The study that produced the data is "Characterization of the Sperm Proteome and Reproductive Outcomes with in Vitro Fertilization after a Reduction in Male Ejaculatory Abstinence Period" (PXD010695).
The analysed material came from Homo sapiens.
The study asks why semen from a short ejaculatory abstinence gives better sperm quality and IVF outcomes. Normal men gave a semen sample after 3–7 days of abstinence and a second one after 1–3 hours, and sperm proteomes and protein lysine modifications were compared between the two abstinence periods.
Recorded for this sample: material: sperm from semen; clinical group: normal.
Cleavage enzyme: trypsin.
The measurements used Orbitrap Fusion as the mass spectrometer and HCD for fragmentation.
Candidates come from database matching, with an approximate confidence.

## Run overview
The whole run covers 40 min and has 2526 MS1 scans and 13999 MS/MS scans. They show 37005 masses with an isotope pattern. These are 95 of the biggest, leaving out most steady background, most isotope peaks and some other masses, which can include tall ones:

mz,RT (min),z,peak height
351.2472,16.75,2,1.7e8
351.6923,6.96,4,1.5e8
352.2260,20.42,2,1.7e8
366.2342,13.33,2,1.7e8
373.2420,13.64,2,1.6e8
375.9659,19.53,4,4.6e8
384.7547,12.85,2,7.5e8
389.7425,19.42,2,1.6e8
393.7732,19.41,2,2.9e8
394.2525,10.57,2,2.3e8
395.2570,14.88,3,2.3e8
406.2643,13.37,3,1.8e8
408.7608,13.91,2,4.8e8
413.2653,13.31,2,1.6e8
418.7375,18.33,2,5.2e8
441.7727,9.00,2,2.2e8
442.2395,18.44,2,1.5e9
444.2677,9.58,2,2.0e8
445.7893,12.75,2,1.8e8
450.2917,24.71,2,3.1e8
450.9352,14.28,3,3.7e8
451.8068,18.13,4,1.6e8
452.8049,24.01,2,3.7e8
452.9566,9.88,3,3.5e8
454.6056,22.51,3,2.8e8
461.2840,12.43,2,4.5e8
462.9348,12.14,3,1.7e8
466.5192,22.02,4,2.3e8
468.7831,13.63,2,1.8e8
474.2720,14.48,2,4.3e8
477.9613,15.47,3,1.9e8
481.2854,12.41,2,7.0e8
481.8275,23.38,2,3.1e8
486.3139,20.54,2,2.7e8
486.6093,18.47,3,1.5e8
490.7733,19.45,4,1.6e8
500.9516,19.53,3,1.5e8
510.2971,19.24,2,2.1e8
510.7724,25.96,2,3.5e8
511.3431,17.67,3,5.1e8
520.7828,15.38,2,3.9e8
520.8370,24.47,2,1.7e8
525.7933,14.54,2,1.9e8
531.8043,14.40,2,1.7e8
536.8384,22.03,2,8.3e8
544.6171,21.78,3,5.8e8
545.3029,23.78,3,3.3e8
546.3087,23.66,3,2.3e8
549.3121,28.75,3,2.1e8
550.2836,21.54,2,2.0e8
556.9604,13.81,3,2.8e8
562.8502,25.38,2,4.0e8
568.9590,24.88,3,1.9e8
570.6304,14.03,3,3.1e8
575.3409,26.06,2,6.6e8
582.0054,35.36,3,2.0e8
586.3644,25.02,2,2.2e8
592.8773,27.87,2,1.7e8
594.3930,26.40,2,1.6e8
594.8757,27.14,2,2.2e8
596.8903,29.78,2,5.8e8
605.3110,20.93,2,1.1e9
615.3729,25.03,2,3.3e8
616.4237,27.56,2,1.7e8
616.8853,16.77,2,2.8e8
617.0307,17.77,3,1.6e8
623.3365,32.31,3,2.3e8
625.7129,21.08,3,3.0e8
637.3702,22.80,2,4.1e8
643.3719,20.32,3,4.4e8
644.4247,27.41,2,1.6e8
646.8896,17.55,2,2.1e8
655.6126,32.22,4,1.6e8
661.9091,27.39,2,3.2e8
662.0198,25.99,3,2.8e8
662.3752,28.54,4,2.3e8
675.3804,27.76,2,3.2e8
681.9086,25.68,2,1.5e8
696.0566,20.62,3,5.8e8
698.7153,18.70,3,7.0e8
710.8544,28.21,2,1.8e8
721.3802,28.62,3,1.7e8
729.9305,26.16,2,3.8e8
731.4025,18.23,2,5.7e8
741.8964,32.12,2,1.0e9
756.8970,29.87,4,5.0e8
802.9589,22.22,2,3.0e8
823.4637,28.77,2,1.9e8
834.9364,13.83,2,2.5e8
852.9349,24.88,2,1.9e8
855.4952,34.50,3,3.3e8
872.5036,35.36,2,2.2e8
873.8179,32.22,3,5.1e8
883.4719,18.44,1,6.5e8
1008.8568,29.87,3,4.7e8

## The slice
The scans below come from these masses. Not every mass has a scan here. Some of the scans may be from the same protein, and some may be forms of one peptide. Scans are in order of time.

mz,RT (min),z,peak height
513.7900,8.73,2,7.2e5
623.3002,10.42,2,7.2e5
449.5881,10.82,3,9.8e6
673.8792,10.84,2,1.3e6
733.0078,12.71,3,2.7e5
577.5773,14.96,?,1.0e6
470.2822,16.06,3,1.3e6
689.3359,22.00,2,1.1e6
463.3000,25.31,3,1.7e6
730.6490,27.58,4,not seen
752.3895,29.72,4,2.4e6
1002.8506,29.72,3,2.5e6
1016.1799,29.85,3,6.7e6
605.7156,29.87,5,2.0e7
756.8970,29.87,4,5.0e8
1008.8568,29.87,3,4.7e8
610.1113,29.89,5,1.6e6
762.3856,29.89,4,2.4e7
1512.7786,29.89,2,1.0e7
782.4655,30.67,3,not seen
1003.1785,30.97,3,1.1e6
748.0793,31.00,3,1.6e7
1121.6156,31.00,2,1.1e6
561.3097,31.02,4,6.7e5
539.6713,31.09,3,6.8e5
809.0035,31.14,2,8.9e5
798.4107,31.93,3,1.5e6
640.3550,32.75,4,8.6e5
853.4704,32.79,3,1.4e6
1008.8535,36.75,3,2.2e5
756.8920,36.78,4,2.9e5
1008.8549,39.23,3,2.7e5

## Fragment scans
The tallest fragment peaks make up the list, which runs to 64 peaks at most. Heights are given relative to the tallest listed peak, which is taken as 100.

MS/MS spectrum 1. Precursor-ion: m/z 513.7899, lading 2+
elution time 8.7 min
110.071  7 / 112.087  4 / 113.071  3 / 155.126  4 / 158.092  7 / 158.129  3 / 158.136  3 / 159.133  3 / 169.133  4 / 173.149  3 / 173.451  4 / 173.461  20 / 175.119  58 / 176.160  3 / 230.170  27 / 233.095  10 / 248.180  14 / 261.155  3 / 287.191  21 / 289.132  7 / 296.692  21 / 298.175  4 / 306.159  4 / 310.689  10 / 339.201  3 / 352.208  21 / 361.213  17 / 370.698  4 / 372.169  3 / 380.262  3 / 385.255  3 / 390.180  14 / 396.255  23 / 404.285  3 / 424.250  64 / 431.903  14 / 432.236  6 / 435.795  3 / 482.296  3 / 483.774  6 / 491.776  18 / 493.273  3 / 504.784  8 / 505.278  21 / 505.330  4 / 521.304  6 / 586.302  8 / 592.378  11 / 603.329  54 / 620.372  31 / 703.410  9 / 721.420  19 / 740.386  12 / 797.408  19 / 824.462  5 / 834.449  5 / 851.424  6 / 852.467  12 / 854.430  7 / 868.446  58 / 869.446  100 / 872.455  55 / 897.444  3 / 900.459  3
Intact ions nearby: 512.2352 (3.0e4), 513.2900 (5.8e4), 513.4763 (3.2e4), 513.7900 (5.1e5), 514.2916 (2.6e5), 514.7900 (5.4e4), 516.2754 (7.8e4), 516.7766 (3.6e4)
First choice: [TMT6plex]-GHPVTMR (secure)
Source protein: 4'-phosphopantetheine phosphatase (PANK4, Q9NVE7)
Peaks accounted for: {"y1+ +R": 175.119, "y2+ +M": 306.159, "y5+ +PVT": 603.329, "y6+ +H": 740.386, "y6++": 370.698, "b1+ +[TMT6plex]-G": 287.191, "b2+ +H": 424.250, "b3+ +P": 521.304, "b4+ +V": 620.372, "b4++": 310.689, "b5+ +T": 721.420, "b5++": 361.213, "b6+ +M": 852.467, "y1-NH3+": 158.092, "y2-NH3+": 289.132, "y3-NH3+": 390.180, "y5-NH3+": 586.302, "b5-H2O+": 703.410, "b5-H2O++": 352.208, "b6-H2O+": 834.449, "a2+": 396.255, "a4+": 592.378, "a6+": 824.462, "precursor-H2O++": 504.784, "precursor-NH3++": 505.278, "int TM": 233.095, "int PVT": 298.175, "imm(H)": 110.071, "imm(R-NH3)": 112.087, "cleaved tag": 230.170}

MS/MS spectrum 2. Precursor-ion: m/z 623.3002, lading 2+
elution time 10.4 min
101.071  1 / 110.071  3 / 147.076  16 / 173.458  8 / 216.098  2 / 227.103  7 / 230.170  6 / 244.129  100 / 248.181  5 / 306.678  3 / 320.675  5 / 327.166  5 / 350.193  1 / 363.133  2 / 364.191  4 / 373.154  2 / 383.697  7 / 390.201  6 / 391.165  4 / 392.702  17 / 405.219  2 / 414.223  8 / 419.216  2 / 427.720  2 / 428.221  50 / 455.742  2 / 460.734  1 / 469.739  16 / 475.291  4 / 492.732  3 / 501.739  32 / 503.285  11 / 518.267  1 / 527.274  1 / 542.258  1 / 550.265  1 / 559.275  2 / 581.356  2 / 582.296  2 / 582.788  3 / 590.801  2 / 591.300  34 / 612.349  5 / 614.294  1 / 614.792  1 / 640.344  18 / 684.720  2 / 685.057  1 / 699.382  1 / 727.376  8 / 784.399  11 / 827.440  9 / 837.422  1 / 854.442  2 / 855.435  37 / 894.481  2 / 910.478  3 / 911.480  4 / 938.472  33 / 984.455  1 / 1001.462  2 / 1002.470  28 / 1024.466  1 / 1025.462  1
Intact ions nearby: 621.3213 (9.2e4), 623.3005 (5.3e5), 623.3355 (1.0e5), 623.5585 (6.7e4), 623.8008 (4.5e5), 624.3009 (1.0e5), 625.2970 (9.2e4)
First choice: [TMT6plex]-C[Carbamidomethyl]IHSGAM[Oxidation]PQ (secure)
Source protein: A-kinase anchor protein 4 (AKAP4, Q5JQC9)
Peaks accounted for: {"y1+ +Q": 147.076, "y2+ +P": 244.129, "y3+ +M[Oxidation]": 391.165, "b1+ +[TMT6plex]-C[Carbamidomethyl]": 390.201, "b2+ +I": 503.285, "b3+ +H": 640.344, "b4+ +S": 727.376, "b4++": 364.191, "b5+ +G": 784.399, "b5++": 392.702, "b6+ +A": 855.435, "b6++": 428.221, "b7+ +M[Oxidation]": 1002.470, "b7++": 501.739, "b8++ +P": 550.265, "y2-NH3+": 227.103, "y3-CH4SO+": 327.166, "y3-H2O+": 373.154, "y6-CH4SO+": 542.258, "b5-H2O++": 383.697, "b6-H2O+": 837.422, "b6-H2O++": 419.216, "b7-CH4SO+": 938.472, "b7-H2O+": 984.455, "b7-H2O++": 492.732, "a2+": 475.291, "a3+": 612.349, "a4+": 699.382, "a6+": 827.440, "precursor-CH4SO++": 591.300, "precursor-H2O++": 614.294, "precursor-NH3++": 614.792, "int SGA": 216.098, "int SGAM[Oxidation]": 363.133, "imm(Q)": 101.071, "imm(H)": 110.071, "cleaved tag": 230.170}

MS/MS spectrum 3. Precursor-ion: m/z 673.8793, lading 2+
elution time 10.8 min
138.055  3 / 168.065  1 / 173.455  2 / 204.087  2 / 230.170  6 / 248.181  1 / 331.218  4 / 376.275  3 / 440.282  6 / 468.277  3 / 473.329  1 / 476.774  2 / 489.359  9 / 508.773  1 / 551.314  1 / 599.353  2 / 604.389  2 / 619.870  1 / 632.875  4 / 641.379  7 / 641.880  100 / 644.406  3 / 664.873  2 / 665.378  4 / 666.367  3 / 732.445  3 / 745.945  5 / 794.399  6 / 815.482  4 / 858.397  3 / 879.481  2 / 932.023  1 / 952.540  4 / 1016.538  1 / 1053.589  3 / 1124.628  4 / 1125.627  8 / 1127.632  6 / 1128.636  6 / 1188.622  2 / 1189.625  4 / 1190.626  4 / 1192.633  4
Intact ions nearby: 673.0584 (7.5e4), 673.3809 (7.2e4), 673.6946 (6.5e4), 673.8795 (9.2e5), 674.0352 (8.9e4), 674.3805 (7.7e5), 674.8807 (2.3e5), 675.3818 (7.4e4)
First choice: [TMT6plex]-THM[Oxidation]QDLK[TMT6plex] (secure)
Source protein: Septin-7 (SEPTIN7, Q16181) (or a close relative)
Peaks accounted for: {"y1+ +K[TMT6plex]": 376.275, "y2+ +L": 489.359, "y3+ +D": 604.389, "y4+ +Q": 732.445, "y5+ +M[Oxidation]": 879.481, "y6+ +H": 1016.538, "y6++": 508.773, "b1+ +[TMT6plex]-T": 331.218, "b2+ +H": 468.277, "b5+ +M[Oxidation]QD": 858.397, "y5-CH4SO+": 815.482, "y6-CH4SO+": 952.540, "y6-CH4SO++": 476.774, "b3-CH4SO+": 551.314, "b5-CH4SO+": 794.399, "a2+": 440.282, "precursor-CH4SO++": 641.880, "precursor-H2O++": 664.873, "cleaved tag": 230.170}

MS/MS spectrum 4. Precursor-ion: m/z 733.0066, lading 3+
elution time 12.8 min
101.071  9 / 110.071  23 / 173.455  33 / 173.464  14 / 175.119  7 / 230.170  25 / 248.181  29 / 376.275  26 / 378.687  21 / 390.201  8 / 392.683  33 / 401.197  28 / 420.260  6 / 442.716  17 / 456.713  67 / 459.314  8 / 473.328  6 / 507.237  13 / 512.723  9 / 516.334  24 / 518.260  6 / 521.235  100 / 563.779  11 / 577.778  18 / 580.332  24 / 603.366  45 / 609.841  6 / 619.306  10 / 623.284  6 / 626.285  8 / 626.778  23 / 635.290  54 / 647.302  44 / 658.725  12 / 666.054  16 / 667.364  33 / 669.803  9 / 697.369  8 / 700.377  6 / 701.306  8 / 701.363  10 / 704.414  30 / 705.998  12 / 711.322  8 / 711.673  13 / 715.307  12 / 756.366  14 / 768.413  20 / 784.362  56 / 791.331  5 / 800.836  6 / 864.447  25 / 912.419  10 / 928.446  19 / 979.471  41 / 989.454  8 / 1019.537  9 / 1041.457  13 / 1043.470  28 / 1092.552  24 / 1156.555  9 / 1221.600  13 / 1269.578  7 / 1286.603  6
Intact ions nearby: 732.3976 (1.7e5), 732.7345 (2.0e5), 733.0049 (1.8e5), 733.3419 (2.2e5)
First choice: [TMT6plex]-C[Carbamidomethyl]QEHQELDC[Carbamidomethyl]TSGM[Oxidation]K[TMT6plex] (secure)
Source protein: A-kinase anchor protein 4 (AKAP4, Q5JQC9)
Peaks accounted for: {"y1+ +K[TMT6plex]": 376.275, "y3+ +GM[Oxidation]": 580.332, "y4+ +S": 667.364, "y5+ +T": 768.413, "y6+ +C[Carbamidomethyl]": 928.446, "y7+ +D": 1043.470, "y8+ +L": 1156.555, "b1+ +[TMT6plex]-C[Carbamidomethyl]": 390.201, "b2+ +Q": 518.260, "b3+ +E": 647.302, "b4+ +H": 784.362, "b4++": 392.683, "b5+ +Q": 912.419, "b5++": 456.713, "b6+ +E": 1041.457, "b6++": 521.235, "b7++ +L": 577.778, "b8+ +D": 1269.578, "b8++": 635.290, "b9++ +C[Carbamidomethyl]": 715.307, "y2-CH4SO+": 459.314, "y3-CH4SO+": 516.334, "y4-CH4SO+": 603.366, "y5-CH4SO+": 704.414, "y6-CH4SO+": 864.447, "y7-CH4SO+": 979.471, "y8-CH4SO+": 1092.552, "y9-CH4SO+": 1221.600, "b6-NH3++": 512.723, "b8-H2O++": 626.285, "b8-NH3++": 626.778, "b11-NH3++": 800.836, "a3+": 619.306, "a4+": 756.366, "precursor-CH4SO+++": 711.673, "imm(Q)": 101.071, "imm(H)": 110.071, "cleaved tag": 230.170}

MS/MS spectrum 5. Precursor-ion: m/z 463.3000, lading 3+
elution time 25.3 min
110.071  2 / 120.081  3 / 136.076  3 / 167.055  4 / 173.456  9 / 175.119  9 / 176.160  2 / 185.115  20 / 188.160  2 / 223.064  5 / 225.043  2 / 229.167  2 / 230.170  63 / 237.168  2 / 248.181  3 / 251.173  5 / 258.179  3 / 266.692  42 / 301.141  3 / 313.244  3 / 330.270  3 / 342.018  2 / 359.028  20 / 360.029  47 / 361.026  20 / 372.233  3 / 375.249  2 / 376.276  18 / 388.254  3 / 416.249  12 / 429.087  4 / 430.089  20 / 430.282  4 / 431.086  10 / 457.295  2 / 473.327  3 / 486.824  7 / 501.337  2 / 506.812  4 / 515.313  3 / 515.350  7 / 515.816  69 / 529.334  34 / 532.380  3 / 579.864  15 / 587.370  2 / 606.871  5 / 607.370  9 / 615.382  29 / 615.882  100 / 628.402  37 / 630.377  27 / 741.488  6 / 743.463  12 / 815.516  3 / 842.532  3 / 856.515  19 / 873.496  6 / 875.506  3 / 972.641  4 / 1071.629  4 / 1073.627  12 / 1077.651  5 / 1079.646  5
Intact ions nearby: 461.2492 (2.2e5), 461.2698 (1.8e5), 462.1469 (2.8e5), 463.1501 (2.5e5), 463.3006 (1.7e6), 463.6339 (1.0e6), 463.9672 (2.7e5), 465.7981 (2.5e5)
First choice: [TMT6plex]-WLVIDRK[TMT6plex] (secure)
Source protein: Acyl-CoA 6-desaturase (FADS2, O95864) (or a close relative)
Peaks accounted for: {"y1+ +K[TMT6plex]": 376.276, "y2+ +R": 532.380, "y2++": 266.692, "y5++ +VID": 430.282, "y6+ +L": 972.641, "y6++": 486.824, "b1+ +[TMT6plex]-W": 416.249, "b2+ +L": 529.334, "b3+ +V": 628.402, "b4+ +I": 741.488, "b5+ +D": 856.515, "b6++ +R": 506.812, "y2-NH3+": 515.350, "y2-NH3++": 258.179, "y3-NH3+": 630.377, "y4-NH3+": 743.463, "y4-NH3++": 372.233, "y5-NH3+": 842.532, "a1+": 388.254, "a2+": 501.337, "precursor-H2O+++": 457.295, "cleaved tag": 230.170}

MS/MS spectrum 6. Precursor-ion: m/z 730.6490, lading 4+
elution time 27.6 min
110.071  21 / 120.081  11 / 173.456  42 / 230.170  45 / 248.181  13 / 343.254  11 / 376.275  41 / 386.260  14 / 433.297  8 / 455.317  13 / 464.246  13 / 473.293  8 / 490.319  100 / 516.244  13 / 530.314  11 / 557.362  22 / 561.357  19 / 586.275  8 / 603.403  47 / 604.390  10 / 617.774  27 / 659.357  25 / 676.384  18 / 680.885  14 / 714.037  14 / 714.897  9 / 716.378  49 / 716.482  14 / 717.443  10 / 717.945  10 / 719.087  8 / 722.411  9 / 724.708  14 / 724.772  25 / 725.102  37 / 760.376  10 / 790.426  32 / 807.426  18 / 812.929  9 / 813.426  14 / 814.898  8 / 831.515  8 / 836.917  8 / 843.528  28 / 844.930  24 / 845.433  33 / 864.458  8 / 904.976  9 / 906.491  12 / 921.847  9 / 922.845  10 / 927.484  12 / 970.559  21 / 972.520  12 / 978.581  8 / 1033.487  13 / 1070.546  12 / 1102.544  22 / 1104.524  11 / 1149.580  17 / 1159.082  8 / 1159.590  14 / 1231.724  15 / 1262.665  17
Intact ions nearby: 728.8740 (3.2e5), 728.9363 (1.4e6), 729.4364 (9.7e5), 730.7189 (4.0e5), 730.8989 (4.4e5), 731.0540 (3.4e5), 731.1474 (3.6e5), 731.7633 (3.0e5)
First choice: [TMT6plex]-QATEGPC[Carbamidomethyl]NM[Oxidation]PK[TMT6plex]PGVFDLINK[TMT6plex] (secure)
Source protein: Enoyl-CoA delta isomerase 2 (ECI2, O75521)
Peaks accounted for: {"y1+ +K[TMT6plex]": 376.275, "y2+ +N": 490.319, "y3+ +I": 603.403, "y4+ +L": 716.482, "y5+ +D": 831.515, "y6+ +F": 978.581, "y9+ +PGV": 1231.724, "y11++ +PK[TMT6plex]": 843.528, "b3+ +[TMT6plex]-QAT": 530.314, "b4+ +E": 659.357, "b5+ +G": 716.378, "b6+ +P": 813.426, "b11++": 844.930, "b16++": 1102.544, "b17++ +L": 1159.082, "y2-NH3+": 473.293, "int PGVFD": 516.244, "imm(F)": 120.081, "cleaved tag": 230.170, "b11++ 13C": 845.433, "b17++ 13C": 1159.590}

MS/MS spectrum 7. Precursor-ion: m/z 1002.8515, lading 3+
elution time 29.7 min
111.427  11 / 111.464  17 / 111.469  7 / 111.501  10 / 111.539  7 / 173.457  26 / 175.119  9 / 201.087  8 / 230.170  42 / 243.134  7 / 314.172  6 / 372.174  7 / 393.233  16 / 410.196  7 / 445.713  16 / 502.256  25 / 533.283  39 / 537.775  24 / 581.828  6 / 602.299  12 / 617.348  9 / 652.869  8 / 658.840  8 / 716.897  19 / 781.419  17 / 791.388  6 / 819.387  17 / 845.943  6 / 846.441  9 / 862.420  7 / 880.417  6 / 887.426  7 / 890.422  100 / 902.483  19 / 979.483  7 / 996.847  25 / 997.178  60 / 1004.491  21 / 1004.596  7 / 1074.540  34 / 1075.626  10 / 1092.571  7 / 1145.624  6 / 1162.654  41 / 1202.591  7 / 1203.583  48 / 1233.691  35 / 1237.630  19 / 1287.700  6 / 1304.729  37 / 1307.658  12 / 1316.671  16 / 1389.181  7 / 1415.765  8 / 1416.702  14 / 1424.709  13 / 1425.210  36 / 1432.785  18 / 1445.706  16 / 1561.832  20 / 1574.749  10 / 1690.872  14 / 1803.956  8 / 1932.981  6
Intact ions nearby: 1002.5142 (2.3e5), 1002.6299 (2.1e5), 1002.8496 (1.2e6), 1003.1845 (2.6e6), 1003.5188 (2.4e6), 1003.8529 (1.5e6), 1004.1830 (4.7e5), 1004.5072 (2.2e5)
First choice: [TMT6plex]-YSND[Dehydrated]GAALAELEEQAASANK[TMT6plex]PNFR (uncertain); or [TMT6plex]-YS[Dehydrated]NDGAALAELEEQAASANK[TMT6plex]PNFR (outside chance)
Localization is not certain.
Source protein: A-kinase anchor protein 4 (AKAP4, Q5JQC9)
Peaks accounted for (top candidate): {"y1+ +R": 175.119, "y4+ +PNF": 533.283, "y7+ +ANK[TMT6plex]": 1075.626, "y8+ +S": 1162.654, "y8++": 581.828, "y9+ +A": 1233.691, "y9++": 617.348, "y10+ +A": 1304.729, "y10++": 652.869, "y11+ +Q": 1432.785, "y11++": 716.897, "y12+ +E": 1561.832, "y12++": 781.419, "y13+ +E": 1690.872, "y13++": 845.943, "y14+ +L": 1803.956, "y14++": 902.483, "y15+ +E": 1932.981, "y23++": 1307.658, "b1+ +[TMT6plex]-Y": 393.233, "b6+": 819.387, "b7+ +A": 890.422, "b9+ +LA": 1074.540, "b10+ +E": 1203.583, "b11+ +L": 1316.671, "b12+ +E": 1445.706, "b13+ +E": 1574.749, "b20++": 1237.630, "b23++ +PNF": 1416.702, "y8-NH3+": 1145.624, "y10-NH3+": 1287.700, "y11-NH3+": 1415.765, "a6+": 791.388, "precursor-H2O+++": 996.847, "precursor-NH3+++": 997.178, "int AE": 201.087, "int EL": 243.134, "int LAE": 314.172, "int ELE": 372.174, "cleaved tag": 230.170, "y13++ 13C": 846.441}

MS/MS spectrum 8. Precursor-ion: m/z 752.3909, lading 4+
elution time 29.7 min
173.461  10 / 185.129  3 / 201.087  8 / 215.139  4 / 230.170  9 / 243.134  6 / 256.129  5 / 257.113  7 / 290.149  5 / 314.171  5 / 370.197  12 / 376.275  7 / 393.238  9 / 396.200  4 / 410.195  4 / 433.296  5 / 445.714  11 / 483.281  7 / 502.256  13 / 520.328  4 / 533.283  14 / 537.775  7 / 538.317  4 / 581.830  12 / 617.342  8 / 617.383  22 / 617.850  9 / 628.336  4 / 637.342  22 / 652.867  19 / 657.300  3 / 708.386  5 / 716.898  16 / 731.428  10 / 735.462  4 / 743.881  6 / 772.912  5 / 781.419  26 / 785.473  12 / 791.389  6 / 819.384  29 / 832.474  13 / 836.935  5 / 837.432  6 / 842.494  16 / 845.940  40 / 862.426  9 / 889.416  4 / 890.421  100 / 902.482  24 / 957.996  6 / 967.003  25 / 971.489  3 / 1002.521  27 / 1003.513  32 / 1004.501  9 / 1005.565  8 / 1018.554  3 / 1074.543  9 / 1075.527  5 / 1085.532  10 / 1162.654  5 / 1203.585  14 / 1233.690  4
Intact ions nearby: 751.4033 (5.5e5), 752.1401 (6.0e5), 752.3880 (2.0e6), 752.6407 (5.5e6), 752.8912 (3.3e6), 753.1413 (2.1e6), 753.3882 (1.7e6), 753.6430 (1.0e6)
First choice: [TMT6plex]-YSND[Dehydrated]GAALAELEEQAASANK[TMT6plex]PNFR (uncertain); or [TMT6plex]-YS[Dehydrated]NDGAALAELEEQAASANK[TMT6plex]PNFR (outside chance)
Localization is not certain.
Source protein: A-kinase anchor protein 4 (AKAP4, Q5JQC9)
Peaks accounted for (top candidate): {"y4+": 533.283, "y7++ +ANK[TMT6plex]": 538.317, "y8+ +S": 1162.654, "y8++": 581.830, "y9+ +A": 1233.690, "y10++ +A": 652.867, "y11++ +Q": 716.898, "y12++ +E": 781.419, "y13++ +E": 845.940, "y14++ +L": 902.482, "y15++ +E": 967.003, "y16++ +A": 1002.521, "b1+ +[TMT6plex]-Y": 393.238, "b6+": 819.384, "b7+ +A": 890.421, "b8+ +L": 1003.513, "b9+ +A": 1074.543, "b10+ +E": 1203.585, "y11-NH3++": 708.386, "y12-NH3++": 772.912, "y13-H2O++": 836.935, "y13-NH3++": 837.432, "y15-H2O++": 957.996, "a6+": 791.389, "a7+": 862.426, "int AL": 185.129, "int AE": 201.087, "int EL-CO": 215.139, "int EL": 243.134, "int LAE": 314.171, "cleaved tag": 230.170}

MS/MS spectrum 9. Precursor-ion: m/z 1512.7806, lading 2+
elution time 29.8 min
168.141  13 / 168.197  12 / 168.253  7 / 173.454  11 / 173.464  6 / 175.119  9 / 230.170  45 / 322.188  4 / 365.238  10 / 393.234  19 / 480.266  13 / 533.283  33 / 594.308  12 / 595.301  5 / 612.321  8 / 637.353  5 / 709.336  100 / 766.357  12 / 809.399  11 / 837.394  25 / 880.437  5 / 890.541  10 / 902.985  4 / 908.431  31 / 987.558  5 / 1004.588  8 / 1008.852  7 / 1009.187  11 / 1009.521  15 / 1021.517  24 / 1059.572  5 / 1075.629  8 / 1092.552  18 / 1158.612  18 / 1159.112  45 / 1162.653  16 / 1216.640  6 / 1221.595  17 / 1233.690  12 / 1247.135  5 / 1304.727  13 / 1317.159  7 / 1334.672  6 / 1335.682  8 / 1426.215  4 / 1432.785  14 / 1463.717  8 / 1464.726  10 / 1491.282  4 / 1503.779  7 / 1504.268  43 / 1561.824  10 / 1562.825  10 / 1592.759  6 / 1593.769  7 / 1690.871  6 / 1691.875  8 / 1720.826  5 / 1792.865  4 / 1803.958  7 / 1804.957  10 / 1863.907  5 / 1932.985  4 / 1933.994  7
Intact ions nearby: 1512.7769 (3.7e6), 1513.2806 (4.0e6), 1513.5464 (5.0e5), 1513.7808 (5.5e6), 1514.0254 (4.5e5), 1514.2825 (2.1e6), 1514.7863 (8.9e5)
First choice: [TMT6plex]-YSNDGAALAELEEQAASANK[TMT6plex]PNFR (secure)
Source protein: A-kinase anchor protein 4 (AKAP4, Q5JQC9)
Peaks accounted for: {"y1+ +R": 175.119, "y2+ +F": 322.188, "y4+ +PN": 533.283, "y5+ +K[TMT6plex]": 890.541, "y6+ +N": 1004.588, "y7+ +A": 1075.629, "y8+ +S": 1162.653, "y9+ +A": 1233.690, "y10+ +A": 1304.727, "y11+ +Q": 1432.785, "y12+ +E": 1561.824, "y13+ +E": 1690.871, "y14+ +L": 1803.958, "y15+ +E": 1932.985, "y20++": 1158.612, "b1+ +[TMT6plex]-Y": 393.234, "b2+ +S": 480.266, "b3+ +N": 594.308, "b4+ +D": 709.336, "b5+ +G": 766.357, "b6+ +A": 837.394, "b7+ +A": 908.431, "b8+ +L": 1021.517, "b9+ +A": 1092.552, "b10+ +E": 1221.595, "b11+ +L": 1334.672, "b12+ +E": 1463.717, "b13+ +E": 1592.759, "b14+ +Q": 1720.826, "y6-NH3+": 987.558, "a1+": 365.238, "a6+": 809.399, "a7+": 880.437, "precursor-H2O++": 1503.779, "precursor-NH3++": 1504.268, "cleaved tag": 230.170, "y20++ 13C": 1159.112, "b11+ 13C": 1335.682, "b12+ 13C": 1464.726, "y12+ 13C": 1562.825, "b13+ 13C": 1593.769, "y13+ 13C": 1691.875, "y14+ 13C": 1804.957, "y15+ 13C": 1933.994}

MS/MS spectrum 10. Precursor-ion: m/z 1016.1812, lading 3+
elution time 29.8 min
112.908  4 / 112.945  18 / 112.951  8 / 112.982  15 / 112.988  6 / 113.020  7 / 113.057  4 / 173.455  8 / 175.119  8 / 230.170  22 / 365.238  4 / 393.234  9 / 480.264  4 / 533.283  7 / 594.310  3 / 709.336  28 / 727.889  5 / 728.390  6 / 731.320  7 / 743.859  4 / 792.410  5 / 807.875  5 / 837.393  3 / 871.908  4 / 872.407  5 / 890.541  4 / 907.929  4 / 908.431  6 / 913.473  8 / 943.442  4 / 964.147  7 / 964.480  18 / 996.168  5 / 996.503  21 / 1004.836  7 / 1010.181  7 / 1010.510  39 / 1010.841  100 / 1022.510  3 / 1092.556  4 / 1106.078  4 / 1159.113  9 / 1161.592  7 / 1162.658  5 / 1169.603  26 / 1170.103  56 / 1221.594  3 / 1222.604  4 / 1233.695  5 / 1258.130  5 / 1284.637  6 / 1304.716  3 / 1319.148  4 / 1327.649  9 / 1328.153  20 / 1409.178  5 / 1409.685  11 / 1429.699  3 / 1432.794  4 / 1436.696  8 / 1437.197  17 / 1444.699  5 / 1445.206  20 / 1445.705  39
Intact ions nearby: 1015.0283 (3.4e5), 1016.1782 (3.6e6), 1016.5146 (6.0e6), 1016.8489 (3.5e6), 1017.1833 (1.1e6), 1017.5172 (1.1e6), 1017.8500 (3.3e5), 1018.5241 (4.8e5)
Relative to scan 9, this peptide measures about 21.98 Da heavier. Recurring here: that scan's b10+, y1+, y4+, y5+, y8+, y9+, y10+ and y11+. Shifted by that mass, divided by the ion's charge: that scan's y20++ to 1169.603.
First choice: [TMT6plex]-YSNDGAALAELEEQAASANK[TMT6plex]PNFR, carrying a sodium ion in place of a proton (+21.982 Da) at an undetermined site (probable)
Source protein: A-kinase anchor protein 4 (AKAP4, Q5JQC9)
Peaks accounted for: {"y1+ +R": 175.119, "y4+ +PNF": 533.283, "y5+ +K[TMT6plex]": 890.541, "y8+ +SAN": 1162.658, "y9+ +A": 1233.695, "y10+ +A": 1304.716, "y11+ +Q": 1432.794, "y12++ +E[Cation:Na]": 792.410, "y14++ +LE": 913.473, "y20++": 1169.603, "y23++ +SND": 1327.649, "b1+ +[TMT6plex]-Y": 393.234, "b2+ +S": 480.264, "b3+ +N": 594.310, "b4+ +D": 709.336, "b6+ +GA": 837.393, "b7+ +A": 908.431, "b9+ +LA": 1092.556, "b10+ +E": 1221.594, "y23-NH3++": 1319.148, "b12-H2O+": 1445.705, "a1+": 365.238, "precursor-H2O+++": 1010.181, "precursor-NH3+++": 1010.510, "cleaved tag": 230.170, "precursor-NH3+++ 13C": 1010.841, "y20++ 13C": 1170.103, "b10+ 13C": 1222.604, "y23++ 13C": 1328.153}

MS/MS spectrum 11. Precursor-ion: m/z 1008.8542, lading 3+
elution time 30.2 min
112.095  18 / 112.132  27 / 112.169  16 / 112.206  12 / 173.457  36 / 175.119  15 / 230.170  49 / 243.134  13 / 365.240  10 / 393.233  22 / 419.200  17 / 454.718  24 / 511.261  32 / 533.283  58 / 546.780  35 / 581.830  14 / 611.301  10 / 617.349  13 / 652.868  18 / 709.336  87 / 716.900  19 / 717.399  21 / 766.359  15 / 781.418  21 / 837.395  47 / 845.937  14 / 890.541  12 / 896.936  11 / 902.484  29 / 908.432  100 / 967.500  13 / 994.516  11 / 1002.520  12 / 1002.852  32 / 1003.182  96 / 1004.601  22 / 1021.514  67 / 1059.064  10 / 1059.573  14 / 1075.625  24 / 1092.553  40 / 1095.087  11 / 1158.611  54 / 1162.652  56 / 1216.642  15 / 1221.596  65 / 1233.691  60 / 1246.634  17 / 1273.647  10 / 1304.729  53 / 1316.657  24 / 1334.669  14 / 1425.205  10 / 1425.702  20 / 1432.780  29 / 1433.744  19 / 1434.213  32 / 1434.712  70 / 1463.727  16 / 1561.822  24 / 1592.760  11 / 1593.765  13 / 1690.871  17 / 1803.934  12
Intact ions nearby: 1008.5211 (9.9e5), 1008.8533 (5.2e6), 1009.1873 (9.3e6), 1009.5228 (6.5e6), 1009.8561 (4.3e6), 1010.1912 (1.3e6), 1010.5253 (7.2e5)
Same neutral mass as scan 9, in a different charge state and at about the same time. Shared peaks include scan 9's y7+, y8+, y9+, y10+, y11+, y12+, y13+ and y20++.
First choice: [TMT6plex]-YSNDGAALAELEEQAASANK[TMT6plex]PNFR (secure)
Source protein: A-kinase anchor protein 4 (AKAP4, Q5JQC9)
Peaks accounted for: {"y1+ +R": 175.119, "y4+ +PNF": 533.283, "y5+ +K[TMT6plex]": 890.541, "y7+ +AN": 1075.625, "y8+ +S": 1162.652, "y8++": 581.830, "y9+ +A": 1233.691, "y9++": 617.349, "y10+ +A": 1304.729, "y10++": 652.868, "y11+ +Q": 1432.780, "y11++": 716.900, "y12+ +E": 1561.822, "y12++": 781.418, "y13+ +E": 1690.871, "y13++": 845.937, "y14++ +L": 902.484, "y16++ +AE": 1002.520, "y17++ +L": 1059.064, "y20++ +GAA": 1158.611, "y23++ +SND": 1316.657, "b1+ +[TMT6plex]-Y": 393.233, "b4+ +SND": 709.336, "b5+ +G": 766.359, "b6+ +A": 837.395, "b7+ +A": 908.432, "b8+ +L": 1021.514, "b9+ +A": 1092.553, "b10+ +E": 1221.596, "b11+ +L": 1334.669, "b12+ +E": 1463.727, "b13+ +E": 1592.760, "b20++": 1246.634, "y3-NH3+": 419.200, "a1+": 365.240, "precursor-H2O+++": 1002.852, "precursor-NH3+++": 1003.182, "int EL": 243.134, "cleaved tag": 230.170, "y11++ 13C": 717.399, "y17++ 13C": 1059.573, "b13+ 13C": 1593.765}

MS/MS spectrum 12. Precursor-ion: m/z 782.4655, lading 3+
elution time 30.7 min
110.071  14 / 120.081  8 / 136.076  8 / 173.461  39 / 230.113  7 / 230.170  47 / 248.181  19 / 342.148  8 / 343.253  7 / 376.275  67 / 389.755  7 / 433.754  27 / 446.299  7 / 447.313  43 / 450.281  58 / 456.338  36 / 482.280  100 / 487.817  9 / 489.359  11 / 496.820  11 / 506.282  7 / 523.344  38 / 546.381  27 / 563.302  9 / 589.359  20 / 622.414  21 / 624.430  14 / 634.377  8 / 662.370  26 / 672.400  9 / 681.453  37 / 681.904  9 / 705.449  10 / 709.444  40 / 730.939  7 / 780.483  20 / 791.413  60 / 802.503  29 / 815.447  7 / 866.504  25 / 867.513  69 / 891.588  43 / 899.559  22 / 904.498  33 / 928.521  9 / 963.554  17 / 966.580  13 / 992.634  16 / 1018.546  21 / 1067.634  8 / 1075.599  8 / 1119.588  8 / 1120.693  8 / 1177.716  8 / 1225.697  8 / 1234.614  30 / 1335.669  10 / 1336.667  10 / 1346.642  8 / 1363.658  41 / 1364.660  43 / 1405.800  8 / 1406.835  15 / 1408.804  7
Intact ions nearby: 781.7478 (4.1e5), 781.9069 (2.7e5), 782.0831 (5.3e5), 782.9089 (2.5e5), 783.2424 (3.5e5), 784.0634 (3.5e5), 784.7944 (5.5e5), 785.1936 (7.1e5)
First choice: [TMT6plex]-LIPAGPITQGTTVSAYVAK[TMT6plex] (secure)
Source protein: cAMP and cAMP-inhibited cGMP 3',5'-cyclic phosphodiesterase 10A (PDE10A, Q9Y233)
Peaks accounted for: {"y1+ +K[TMT6plex]": 376.275, "y2+ +A": 447.313, "y3+ +V": 546.381, "y4+ +Y": 709.444, "y5+ +A": 780.483, "y6+ +S": 867.513, "y7+ +V": 966.580, "y8+ +T": 1067.634, "y10+ +GT": 1225.697, "b1+ +[TMT6plex]-L": 343.253, "b2+ +I": 456.338, "b4+ +PA": 624.430, "b5+ +G": 681.453, "b7+ +PI": 891.588, "b8+ +T": 992.634, "b9+ +Q": 1120.693, "b10+ +G": 1177.716, "imm(Y)": 136.076, "cleaved tag": 230.170}

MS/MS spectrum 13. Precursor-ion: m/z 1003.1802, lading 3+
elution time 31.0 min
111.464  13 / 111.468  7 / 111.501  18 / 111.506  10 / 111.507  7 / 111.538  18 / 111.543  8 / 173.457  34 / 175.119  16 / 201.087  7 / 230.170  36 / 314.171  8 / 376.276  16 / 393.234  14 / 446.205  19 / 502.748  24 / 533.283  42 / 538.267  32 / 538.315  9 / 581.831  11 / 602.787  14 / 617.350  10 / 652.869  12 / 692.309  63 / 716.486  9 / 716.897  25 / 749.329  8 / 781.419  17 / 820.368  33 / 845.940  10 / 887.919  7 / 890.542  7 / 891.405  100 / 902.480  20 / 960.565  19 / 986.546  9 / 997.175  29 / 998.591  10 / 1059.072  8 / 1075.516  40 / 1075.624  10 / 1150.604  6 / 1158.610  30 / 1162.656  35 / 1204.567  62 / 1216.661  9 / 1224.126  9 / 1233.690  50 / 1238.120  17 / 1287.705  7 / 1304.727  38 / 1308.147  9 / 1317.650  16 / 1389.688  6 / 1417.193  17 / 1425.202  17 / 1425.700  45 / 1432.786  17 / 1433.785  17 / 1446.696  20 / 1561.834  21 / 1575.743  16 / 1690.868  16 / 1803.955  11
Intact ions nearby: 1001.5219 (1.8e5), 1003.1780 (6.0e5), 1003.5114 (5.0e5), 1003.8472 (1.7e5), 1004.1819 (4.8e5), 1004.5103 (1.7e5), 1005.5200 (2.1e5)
Relative to scan 11, the neutral mass is about 17.02 Da lighter. The peaks in common include that scan's y11++, y12+, y12++, y13+, y13++, y14++, y17++ and y20++. Moved by the same mass: scan 11's b4+ to 692.309, b5+ to 749.329, b6+ to 820.368, b7+ to 891.405, b10+ to 1204.567.
First choice: [TMT6plex]-YSN[Ammonia-loss]DGAALAELEEQAASANK[TMT6plex]PNFR (favoured)
Source protein: A-kinase anchor protein 4 (AKAP4, Q5JQC9), if the peptide is right
Peaks accounted for: {"y1+ +R": 175.119, "y4+ +PNF": 533.283, "y5+ +K[TMT6plex]": 890.542, "y7+ +AN": 1075.624, "y7++": 538.315, "y8+ +S": 1162.656, "y8++": 581.831, "y9+ +A": 1233.690, "y9++": 617.350, "y10+ +A": 1304.727, "y10++": 652.869, "y11+ +Q": 1432.786, "y11++": 716.897, "y12+ +E": 1561.834, "y12++": 781.419, "y13+ +E": 1690.868, "y13++": 845.940, "y14+ +L": 1803.955, "y14++": 902.480, "y17++ +LAE": 1059.072, "y20++ +GAA": 1158.610, "y23++ +SN[Ammonia-loss]D": 1308.147, "b1+ +[TMT6plex]-Y": 393.234, "b4+ +SN[Ammonia-loss]D": 692.309, "b5+ +G": 749.329, "b6+ +A": 820.368, "b7+ +A": 891.405, "b10+ +LAE": 1204.567, "b11+ +L": 1317.650, "b12+ +E": 1446.696, "b13+ +E": 1575.743, "b20++": 1238.120, "y9-NH3+": 1216.661, "y10-NH3+": 1287.705, "precursor-H2O+++": 997.175, "int AE": 201.087, "int LAE": 314.171, "cleaved tag": 230.170, "y11+ 13C": 1433.785}

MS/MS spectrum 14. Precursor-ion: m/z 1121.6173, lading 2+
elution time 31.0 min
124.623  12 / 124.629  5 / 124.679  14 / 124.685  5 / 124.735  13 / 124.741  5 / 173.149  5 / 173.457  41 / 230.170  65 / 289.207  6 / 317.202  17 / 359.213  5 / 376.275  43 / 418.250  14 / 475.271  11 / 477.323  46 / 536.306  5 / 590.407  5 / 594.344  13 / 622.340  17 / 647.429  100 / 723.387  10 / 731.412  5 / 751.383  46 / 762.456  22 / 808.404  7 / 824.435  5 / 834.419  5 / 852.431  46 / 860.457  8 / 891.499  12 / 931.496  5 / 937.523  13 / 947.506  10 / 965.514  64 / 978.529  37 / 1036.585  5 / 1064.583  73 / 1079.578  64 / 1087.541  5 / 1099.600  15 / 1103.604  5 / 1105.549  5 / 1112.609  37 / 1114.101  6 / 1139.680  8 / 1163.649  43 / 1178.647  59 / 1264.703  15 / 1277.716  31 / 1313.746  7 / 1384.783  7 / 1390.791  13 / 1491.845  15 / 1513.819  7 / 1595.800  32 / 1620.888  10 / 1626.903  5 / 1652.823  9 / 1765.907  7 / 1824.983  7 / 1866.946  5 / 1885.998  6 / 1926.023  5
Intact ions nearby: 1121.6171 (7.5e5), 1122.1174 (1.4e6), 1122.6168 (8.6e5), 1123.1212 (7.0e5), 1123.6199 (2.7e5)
First choice: [TMT6plex]-STGFETLVVTSEDGITK[TMT6plex] (secure)
Source protein: Enoyl-CoA delta isomerase 2 (ECI2, O75521)
Peaks accounted for: {"y1+ +K[TMT6plex]": 376.275, "y2+ +T": 477.323, "y3+ +I": 590.407, "y4+ +G": 647.429, "y5+ +D": 762.456, "y6+ +E": 891.499, "y7+ +S": 978.529, "y8+ +T": 1079.578, "y9+ +V": 1178.647, "y10+ +V": 1277.716, "y11+ +L": 1390.791, "y12+ +T": 1491.845, "y13+ +E": 1620.888, "y15+ +GF": 1824.983, "y16+ +T": 1926.023, "b1+ +[TMT6plex]-S": 317.202, "b2+ +T": 418.250, "b3+ +G": 475.271, "b4+ +F": 622.340, "b5+ +E": 751.383, "b6+ +T": 852.431, "b7+ +L": 965.514, "b8+ +V": 1064.583, "b9+ +V": 1163.649, "b10+ +T": 1264.703, "b13+ +SED": 1595.800, "b14+ +G": 1652.823, "b15+ +I": 1765.907, "b16+ +T": 1866.946, "b6-H2O+": 834.419, "b7-H2O+": 947.506, "a1+": 289.207, "a4+": 594.344, "a5+": 723.387, "a6+": 824.435, "a7+": 937.523, "a8+": 1036.585, "precursor-H2O++": 1112.609, "cleaved tag": 230.170}

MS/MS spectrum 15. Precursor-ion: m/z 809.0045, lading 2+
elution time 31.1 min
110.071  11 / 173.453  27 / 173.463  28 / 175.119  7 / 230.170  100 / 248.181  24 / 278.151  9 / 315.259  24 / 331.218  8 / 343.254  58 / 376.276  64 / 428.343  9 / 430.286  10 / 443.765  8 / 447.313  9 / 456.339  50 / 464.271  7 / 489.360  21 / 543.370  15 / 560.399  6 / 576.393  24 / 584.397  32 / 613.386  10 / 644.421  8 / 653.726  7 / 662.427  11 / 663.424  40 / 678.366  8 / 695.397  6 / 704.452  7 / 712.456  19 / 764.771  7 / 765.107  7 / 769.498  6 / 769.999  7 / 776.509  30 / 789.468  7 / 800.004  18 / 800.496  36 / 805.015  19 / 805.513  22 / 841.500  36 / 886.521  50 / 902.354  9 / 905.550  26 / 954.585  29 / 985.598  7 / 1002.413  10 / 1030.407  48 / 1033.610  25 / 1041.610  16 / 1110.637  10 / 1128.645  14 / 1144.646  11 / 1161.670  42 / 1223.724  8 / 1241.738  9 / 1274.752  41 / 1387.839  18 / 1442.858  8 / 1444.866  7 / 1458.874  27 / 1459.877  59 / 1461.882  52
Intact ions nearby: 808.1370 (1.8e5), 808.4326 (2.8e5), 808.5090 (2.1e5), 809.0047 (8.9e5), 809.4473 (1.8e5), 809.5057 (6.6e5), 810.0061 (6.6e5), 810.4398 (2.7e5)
First choice: [TMT6plex]-LIQQELSSLK[TMT6plex] (secure)
Source protein: AP-4 complex subunit epsilon-1 (AP4E1, Q9UPM8)
Peaks accounted for: {"y1+ +K[TMT6plex]": 376.276, "y2+ +L": 489.360, "y3+ +S": 576.393, "y4+ +S": 663.424, "y5+ +L": 776.509, "y6+ +E": 905.550, "y7+ +Q": 1033.610, "y8+ +Q": 1161.670, "y9+ +I": 1274.752, "b1+ +[TMT6plex]-L": 343.254, "b2+ +I": 456.339, "b3+ +Q": 584.397, "b4+ +Q": 712.456, "b5+ +E": 841.500, "b6+ +L": 954.585, "b7+ +S": 1041.610, "b8+ +S": 1128.645, "b9+ +L": 1241.738, "y8-NH3+": 1144.646, "b8-H2O+": 1110.637, "b9-H2O+": 1223.724, "a1+": 315.259, "a2+": 428.343, "precursor-H2O++": 800.004, "precursor-NH3++": 800.496, "cleaved tag": 230.170}

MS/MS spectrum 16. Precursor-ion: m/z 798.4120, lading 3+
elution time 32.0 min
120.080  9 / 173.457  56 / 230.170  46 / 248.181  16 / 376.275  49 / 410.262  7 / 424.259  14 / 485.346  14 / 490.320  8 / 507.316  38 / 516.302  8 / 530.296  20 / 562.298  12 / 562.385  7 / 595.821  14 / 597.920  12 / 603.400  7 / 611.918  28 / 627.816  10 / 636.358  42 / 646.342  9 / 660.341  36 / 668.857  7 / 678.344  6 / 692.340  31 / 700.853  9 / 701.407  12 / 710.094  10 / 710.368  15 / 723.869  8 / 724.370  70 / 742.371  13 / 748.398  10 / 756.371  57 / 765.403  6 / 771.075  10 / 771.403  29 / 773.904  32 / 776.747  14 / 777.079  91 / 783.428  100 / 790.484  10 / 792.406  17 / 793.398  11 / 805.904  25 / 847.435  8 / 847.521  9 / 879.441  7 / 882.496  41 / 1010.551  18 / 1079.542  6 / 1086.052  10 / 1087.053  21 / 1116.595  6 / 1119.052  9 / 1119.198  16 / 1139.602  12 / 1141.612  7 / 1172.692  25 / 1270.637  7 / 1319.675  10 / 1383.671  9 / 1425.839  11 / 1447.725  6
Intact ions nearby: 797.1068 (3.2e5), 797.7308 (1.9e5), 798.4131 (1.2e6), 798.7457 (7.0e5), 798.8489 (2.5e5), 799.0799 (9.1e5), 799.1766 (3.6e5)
First choice: [TMT6plex]-K[TMT6plex]MEM[Oxidation]EMEQVFEMK[TMT6plex] (secure)
Source protein: Septin-7 (SEPTIN7, Q16181)
Peaks accounted for: {"y1+ +K[TMT6plex]": 376.275, "y2+ +M": 507.316, "y3+ +E": 636.358, "y4+ +F": 783.428, "y5+ +V": 882.496, "y6+ +Q": 1010.551, "y7+ +E": 1139.602, "y8+ +M": 1270.637, "b3++ +[TMT6plex]-K[TMT6plex]ME": 424.259, "b5++ +M[Oxidation]E": 562.298, "b6++ +M": 627.816, "b7+ +E": 1383.671, "b7++": 692.340, "b8++ +Q": 756.371, "b9++ +V": 805.904, "b10++ +F": 879.441, "b7-CH4SO+": 1319.675, "b8-CH4SO+": 1447.725, "precursor-CH4SO+++": 777.079, "precursor-H2O+++": 792.406, "imm(F)": 120.080, "cleaved tag": 230.170}

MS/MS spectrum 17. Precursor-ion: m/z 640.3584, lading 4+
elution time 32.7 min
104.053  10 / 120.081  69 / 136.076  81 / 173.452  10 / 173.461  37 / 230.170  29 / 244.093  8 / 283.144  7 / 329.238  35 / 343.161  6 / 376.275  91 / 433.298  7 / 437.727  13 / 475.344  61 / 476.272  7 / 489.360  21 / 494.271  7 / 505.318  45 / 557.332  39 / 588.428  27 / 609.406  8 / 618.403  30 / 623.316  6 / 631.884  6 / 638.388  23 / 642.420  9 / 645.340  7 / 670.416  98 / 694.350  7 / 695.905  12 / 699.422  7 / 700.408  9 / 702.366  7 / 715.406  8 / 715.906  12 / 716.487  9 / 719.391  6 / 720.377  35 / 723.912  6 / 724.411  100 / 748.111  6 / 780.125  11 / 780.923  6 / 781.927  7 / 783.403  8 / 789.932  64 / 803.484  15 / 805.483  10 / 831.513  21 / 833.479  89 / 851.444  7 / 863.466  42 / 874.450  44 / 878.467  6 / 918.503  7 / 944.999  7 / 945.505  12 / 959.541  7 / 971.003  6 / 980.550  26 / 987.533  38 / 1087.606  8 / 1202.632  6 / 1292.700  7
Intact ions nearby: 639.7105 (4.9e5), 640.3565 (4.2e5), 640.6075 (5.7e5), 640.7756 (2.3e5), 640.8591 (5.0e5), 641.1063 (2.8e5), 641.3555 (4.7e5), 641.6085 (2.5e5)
First choice: [TMT6plex]-VPMLYFMGDK[TMT6plex]DGQLEK[TMT6plex] (secure)
Source protein: A-kinase anchor protein 4 (AKAP4, Q5JQC9)
Peaks accounted for: {"y1+ +K[TMT6plex]": 376.275, "y2+ +E": 505.318, "y3+ +L": 618.403, "y5+ +GQ": 803.484, "y6+ +D": 918.503, "y7++ +K[TMT6plex]": 638.388, "y8++ +D": 695.905, "y9++ +G": 724.411, "y10++ +M": 789.932, "y11++ +F": 863.466, "y12++ +Y": 944.999, "b1+ +[TMT6plex]-V": 329.238, "b3+ +PM": 557.332, "b4+ +L": 670.416, "b5+ +Y": 833.479, "b6+ +F": 980.550, "b11++": 878.467, "b13++ +GQ": 971.003, "y9-H2O++": 715.406, "y10-H2O++": 780.923, "a4+": 642.420, "a5+": 805.483, "int GDK[TMT6plex]D": 645.340, "imm(M)": 104.053, "imm(F)": 120.081, "imm(Y)": 136.076, "cleaved tag": 230.170, "y9-H2O++ 13C": 715.906, "y12++ 13C": 945.505}

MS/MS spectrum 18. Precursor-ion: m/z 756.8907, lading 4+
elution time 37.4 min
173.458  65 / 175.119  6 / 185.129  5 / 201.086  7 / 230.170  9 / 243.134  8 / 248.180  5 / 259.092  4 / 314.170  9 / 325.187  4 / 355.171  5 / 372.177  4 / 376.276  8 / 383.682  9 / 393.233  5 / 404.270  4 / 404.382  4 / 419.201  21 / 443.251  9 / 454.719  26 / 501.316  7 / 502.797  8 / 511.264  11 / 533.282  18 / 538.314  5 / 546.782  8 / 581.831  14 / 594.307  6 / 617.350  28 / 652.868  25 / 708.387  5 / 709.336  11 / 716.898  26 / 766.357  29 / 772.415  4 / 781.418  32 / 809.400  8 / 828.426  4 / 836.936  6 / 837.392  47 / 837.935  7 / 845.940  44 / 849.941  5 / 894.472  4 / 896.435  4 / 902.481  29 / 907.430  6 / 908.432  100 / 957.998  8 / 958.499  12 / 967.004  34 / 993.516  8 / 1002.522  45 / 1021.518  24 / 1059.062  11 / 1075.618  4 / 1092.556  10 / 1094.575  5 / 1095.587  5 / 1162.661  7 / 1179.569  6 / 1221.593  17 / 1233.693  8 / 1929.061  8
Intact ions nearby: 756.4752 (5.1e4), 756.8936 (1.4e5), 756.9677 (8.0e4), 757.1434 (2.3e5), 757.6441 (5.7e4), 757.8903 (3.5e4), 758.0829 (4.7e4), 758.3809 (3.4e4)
The same neutral mass as scan 11, at another charge, but 7 min later. Recurring here: scan 11's y9++, y10++, y11++, y12++, y13++, y14++, y16++ and y17++.
First choice: [TMT6plex]-YSNDGAALAELEEQAASANK[TMT6plex]PNFR (secure)
Source protein: A-kinase anchor protein 4 (AKAP4, Q5JQC9)
Peaks accounted for: {"y1+ +R": 175.119, "y4+ +PNF": 533.282, "y6++ +NK[TMT6plex]": 502.797, "y7+ +A": 1075.618, "y7++": 538.314, "y8+ +S": 1162.661, "y8++": 581.831, "y9+ +A": 1233.693, "y9++": 617.350, "y10++ +A": 652.868, "y11++ +Q": 716.898, "y12++ +E": 781.418, "y13++ +E": 845.940, "y14++ +L": 902.481, "y15++ +E": 967.004, "y16++ +A": 1002.522, "y17++ +L": 1059.062, "y18++ +A": 1094.575, "b1+ +[TMT6plex]-Y": 393.233, "b3+ +SN": 594.307, "b4+ +D": 709.336, "b5+ +G": 766.357, "b6+ +A": 837.392, "b7+ +A": 908.432, "b8+ +L": 1021.518, "b9+ +A": 1092.556, "b10+ +E": 1221.593, "y3-NH3+": 419.201, "y11-NH3++": 708.387, "y12-H2O++": 772.415, "y13-H2O++": 836.936, "y15-H2O++": 957.998, "y15-NH3++": 958.499, "y16-H2O++": 993.516, "a6+": 809.400, "int AL": 185.129, "int AE": 201.086, "int EL": 243.134, "int EE": 259.092, "int LAE": 314.170, "int ELE": 372.177, "cleaved tag": 230.170}

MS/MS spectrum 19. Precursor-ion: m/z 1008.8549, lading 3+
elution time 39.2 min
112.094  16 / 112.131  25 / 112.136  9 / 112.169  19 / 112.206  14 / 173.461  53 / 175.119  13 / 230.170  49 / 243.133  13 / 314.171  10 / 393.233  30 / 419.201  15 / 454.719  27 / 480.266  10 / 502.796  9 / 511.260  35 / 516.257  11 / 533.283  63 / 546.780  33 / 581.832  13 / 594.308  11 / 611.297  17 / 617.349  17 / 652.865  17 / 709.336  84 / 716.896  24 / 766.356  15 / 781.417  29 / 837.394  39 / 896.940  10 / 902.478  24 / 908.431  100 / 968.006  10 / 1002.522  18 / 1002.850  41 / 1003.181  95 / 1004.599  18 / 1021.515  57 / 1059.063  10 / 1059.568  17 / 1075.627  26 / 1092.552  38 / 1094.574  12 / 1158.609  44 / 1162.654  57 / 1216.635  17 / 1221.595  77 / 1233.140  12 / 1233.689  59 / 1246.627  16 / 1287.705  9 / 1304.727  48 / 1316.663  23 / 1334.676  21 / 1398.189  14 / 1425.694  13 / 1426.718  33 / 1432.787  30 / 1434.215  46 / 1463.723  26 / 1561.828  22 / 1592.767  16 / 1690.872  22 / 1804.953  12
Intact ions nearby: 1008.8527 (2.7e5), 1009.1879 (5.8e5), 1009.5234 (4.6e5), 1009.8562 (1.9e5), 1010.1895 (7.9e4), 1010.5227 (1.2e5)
The same precursor as scan 11, but 9 min later. The peaks in common include that scan's y12+, y12++, y13+, y14++, y16++, y17++, y20++ and y23++.
First choice: [TMT6plex]-YSNDGAALAELEEQAASANK[TMT6plex]PNFR (secure)
Source protein: A-kinase anchor protein 4 (AKAP4, Q5JQC9)
Peaks accounted for: {"y1+ +R": 175.119, "y4+ +PNF": 533.283, "y6++ +NK[TMT6plex]": 502.796, "y7+ +A": 1075.627, "y8+ +S": 1162.654, "y8++": 581.832, "y9+ +A": 1233.689, "y9++": 617.349, "y10+ +A": 1304.727, "y10++": 652.865, "y11+ +Q": 1432.787, "y11++": 716.896, "y12+ +E": 1561.828, "y12++": 781.417, "y13+ +E": 1690.872, "y14++ +L": 902.478, "y16++ +AE": 1002.522, "y17++ +L": 1059.063, "y18++ +A": 1094.574, "y20++ +GA": 1158.609, "y23++ +SND": 1316.663, "b1+ +[TMT6plex]-Y": 393.233, "b2+ +S": 480.266, "b3+ +N": 594.308, "b4+ +D": 709.336, "b5+ +G": 766.356, "b6+ +A": 837.394, "b7+ +A": 908.431, "b8+ +L": 1021.515, "b9+ +A": 1092.552, "b10+ +E": 1221.595, "b11+ +L": 1334.676, "b12+ +E": 1463.723, "b13+ +E": 1592.767, "b20++": 1246.627, "y3-NH3+": 419.201, "y4-NH3+": 516.257, "y10-NH3+": 1287.705, "precursor-H2O+++": 1002.850, "precursor-NH3+++": 1003.181, "int EL": 243.133, "int LAE": 314.171, "cleaved tag": 230.170, "y17++ 13C": 1059.568}

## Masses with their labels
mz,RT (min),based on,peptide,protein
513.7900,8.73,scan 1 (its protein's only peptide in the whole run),[TMT6plex]-GHPVTMR,PANK4 (rests on one peptide)
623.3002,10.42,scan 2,[TMT6plex]-C[Carbamidomethyl]IHSGAM[Oxidation]PQ,AKAP4
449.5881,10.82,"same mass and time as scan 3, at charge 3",[TMT6plex]-THM[Oxidation]QDLK[TMT6plex],SEPTIN7 (or a close relative)
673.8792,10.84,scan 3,[TMT6plex]-THM[Oxidation]QDLK[TMT6plex],SEPTIN7 (or a close relative)
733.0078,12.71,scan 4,[TMT6plex]-C[Carbamidomethyl]QEHQELDC[Carbamidomethyl]TSGM[Oxidation]K[TMT6plex],AKAP4
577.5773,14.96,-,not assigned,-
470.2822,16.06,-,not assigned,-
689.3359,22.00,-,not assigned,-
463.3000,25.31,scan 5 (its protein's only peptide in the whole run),[TMT6plex]-WLVIDRK[TMT6plex],FADS2 (or a close relative) (rests on one peptide)
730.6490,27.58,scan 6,[TMT6plex]-QATEGPC[Carbamidomethyl]NM[Oxidation]PK[TMT6plex]PGVFDLINK[TMT6plex],ECI2
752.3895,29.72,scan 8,[TMT6plex]-YSND[Dehydrated]GAALAELEEQAASANK[TMT6plex]PNFR (site uncertain),AKAP4
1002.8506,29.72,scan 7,[TMT6plex]-YSND[Dehydrated]GAALAELEEQAASANK[TMT6plex]PNFR (site uncertain),AKAP4
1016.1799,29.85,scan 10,[TMT6plex]-YSNDGAALAELEEQAASANK[TMT6plex]PNFR with a sodium ion in place of a proton (+21.982 Da); the site is not settled,AKAP4
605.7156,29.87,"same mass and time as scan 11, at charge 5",[TMT6plex]-YSNDGAALAELEEQAASANK[TMT6plex]PNFR,AKAP4
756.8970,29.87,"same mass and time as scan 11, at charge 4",[TMT6plex]-YSNDGAALAELEEQAASANK[TMT6plex]PNFR,AKAP4
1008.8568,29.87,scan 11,[TMT6plex]-YSNDGAALAELEEQAASANK[TMT6plex]PNFR,AKAP4
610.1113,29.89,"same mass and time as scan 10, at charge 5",[TMT6plex]-YSNDGAALAELEEQAASANK[TMT6plex]PNFR + a sodium ion in place of a proton (+21.982 Da) (site open),AKAP4
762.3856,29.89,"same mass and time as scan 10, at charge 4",[TMT6plex]-YSNDGAALAELEEQAASANK[TMT6plex]PNFR + a sodium ion in place of a proton (+21.982 Da) (site open),AKAP4
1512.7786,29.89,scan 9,[TMT6plex]-YSNDGAALAELEEQAASANK[TMT6plex]PNFR,AKAP4
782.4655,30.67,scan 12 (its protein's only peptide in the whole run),[TMT6plex]-LIPAGPITQGTTVSAYVAK[TMT6plex],PDE10A (rests on one peptide)
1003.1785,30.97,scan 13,[TMT6plex]-YSN[Ammonia-loss]DGAALAELEEQAASANK[TMT6plex]PNFR (uncertain),"AKAP4, if the peptide is right"
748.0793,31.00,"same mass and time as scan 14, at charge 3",[TMT6plex]-STGFETLVVTSEDGITK[TMT6plex],ECI2
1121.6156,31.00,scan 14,[TMT6plex]-STGFETLVVTSEDGITK[TMT6plex],ECI2
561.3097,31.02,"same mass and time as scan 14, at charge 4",[TMT6plex]-STGFETLVVTSEDGITK[TMT6plex],ECI2
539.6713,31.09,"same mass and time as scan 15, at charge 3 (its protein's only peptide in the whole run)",[TMT6plex]-LIQQELSSLK[TMT6plex],AP4E1 (rests on one peptide)
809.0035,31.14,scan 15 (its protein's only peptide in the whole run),[TMT6plex]-LIQQELSSLK[TMT6plex],AP4E1 (rests on one peptide)
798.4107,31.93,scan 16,[TMT6plex]-K[TMT6plex]MEM[Oxidation]EMEQVFEMK[TMT6plex],SEPTIN7
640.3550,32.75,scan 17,[TMT6plex]-VPMLYFMGDK[TMT6plex]DGQLEK[TMT6plex],AKAP4
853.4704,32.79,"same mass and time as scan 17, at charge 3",[TMT6plex]-VPMLYFMGDK[TMT6plex]DGQLEK[TMT6plex],AKAP4
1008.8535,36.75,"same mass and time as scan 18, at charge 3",[TMT6plex]-YSNDGAALAELEEQAASANK[TMT6plex]PNFR,AKAP4
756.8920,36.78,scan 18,[TMT6plex]-YSNDGAALAELEEQAASANK[TMT6plex]PNFR,AKAP4
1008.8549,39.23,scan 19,[TMT6plex]-YSNDGAALAELEEQAASANK[TMT6plex]PNFR,AKAP4

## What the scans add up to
- Scans 2, 4, 7, 8, 9, 10, 11, 17, 18 and 19: 4 peptides of A-kinase anchor protein 4 (AKAP4, Q5JQC9). These scans cover residues 677-690, 714-737, 741-749 and 788-803 of its 854 residues. Scan 13 may belong here too.
- Scans 3 and 16: 2 peptides of Septin-7 (SEPTIN7, Q16181). These scans cover residues 292-298 and 352-364 of its 437 residues. 1 of the peptides could also come from a close relative.
- Scans 6 and 14: 2 peptides of Enoyl-CoA delta isomerase 2 (ECI2, O75521). These scans cover residues 71-90 and 136-152 of its 394 residues.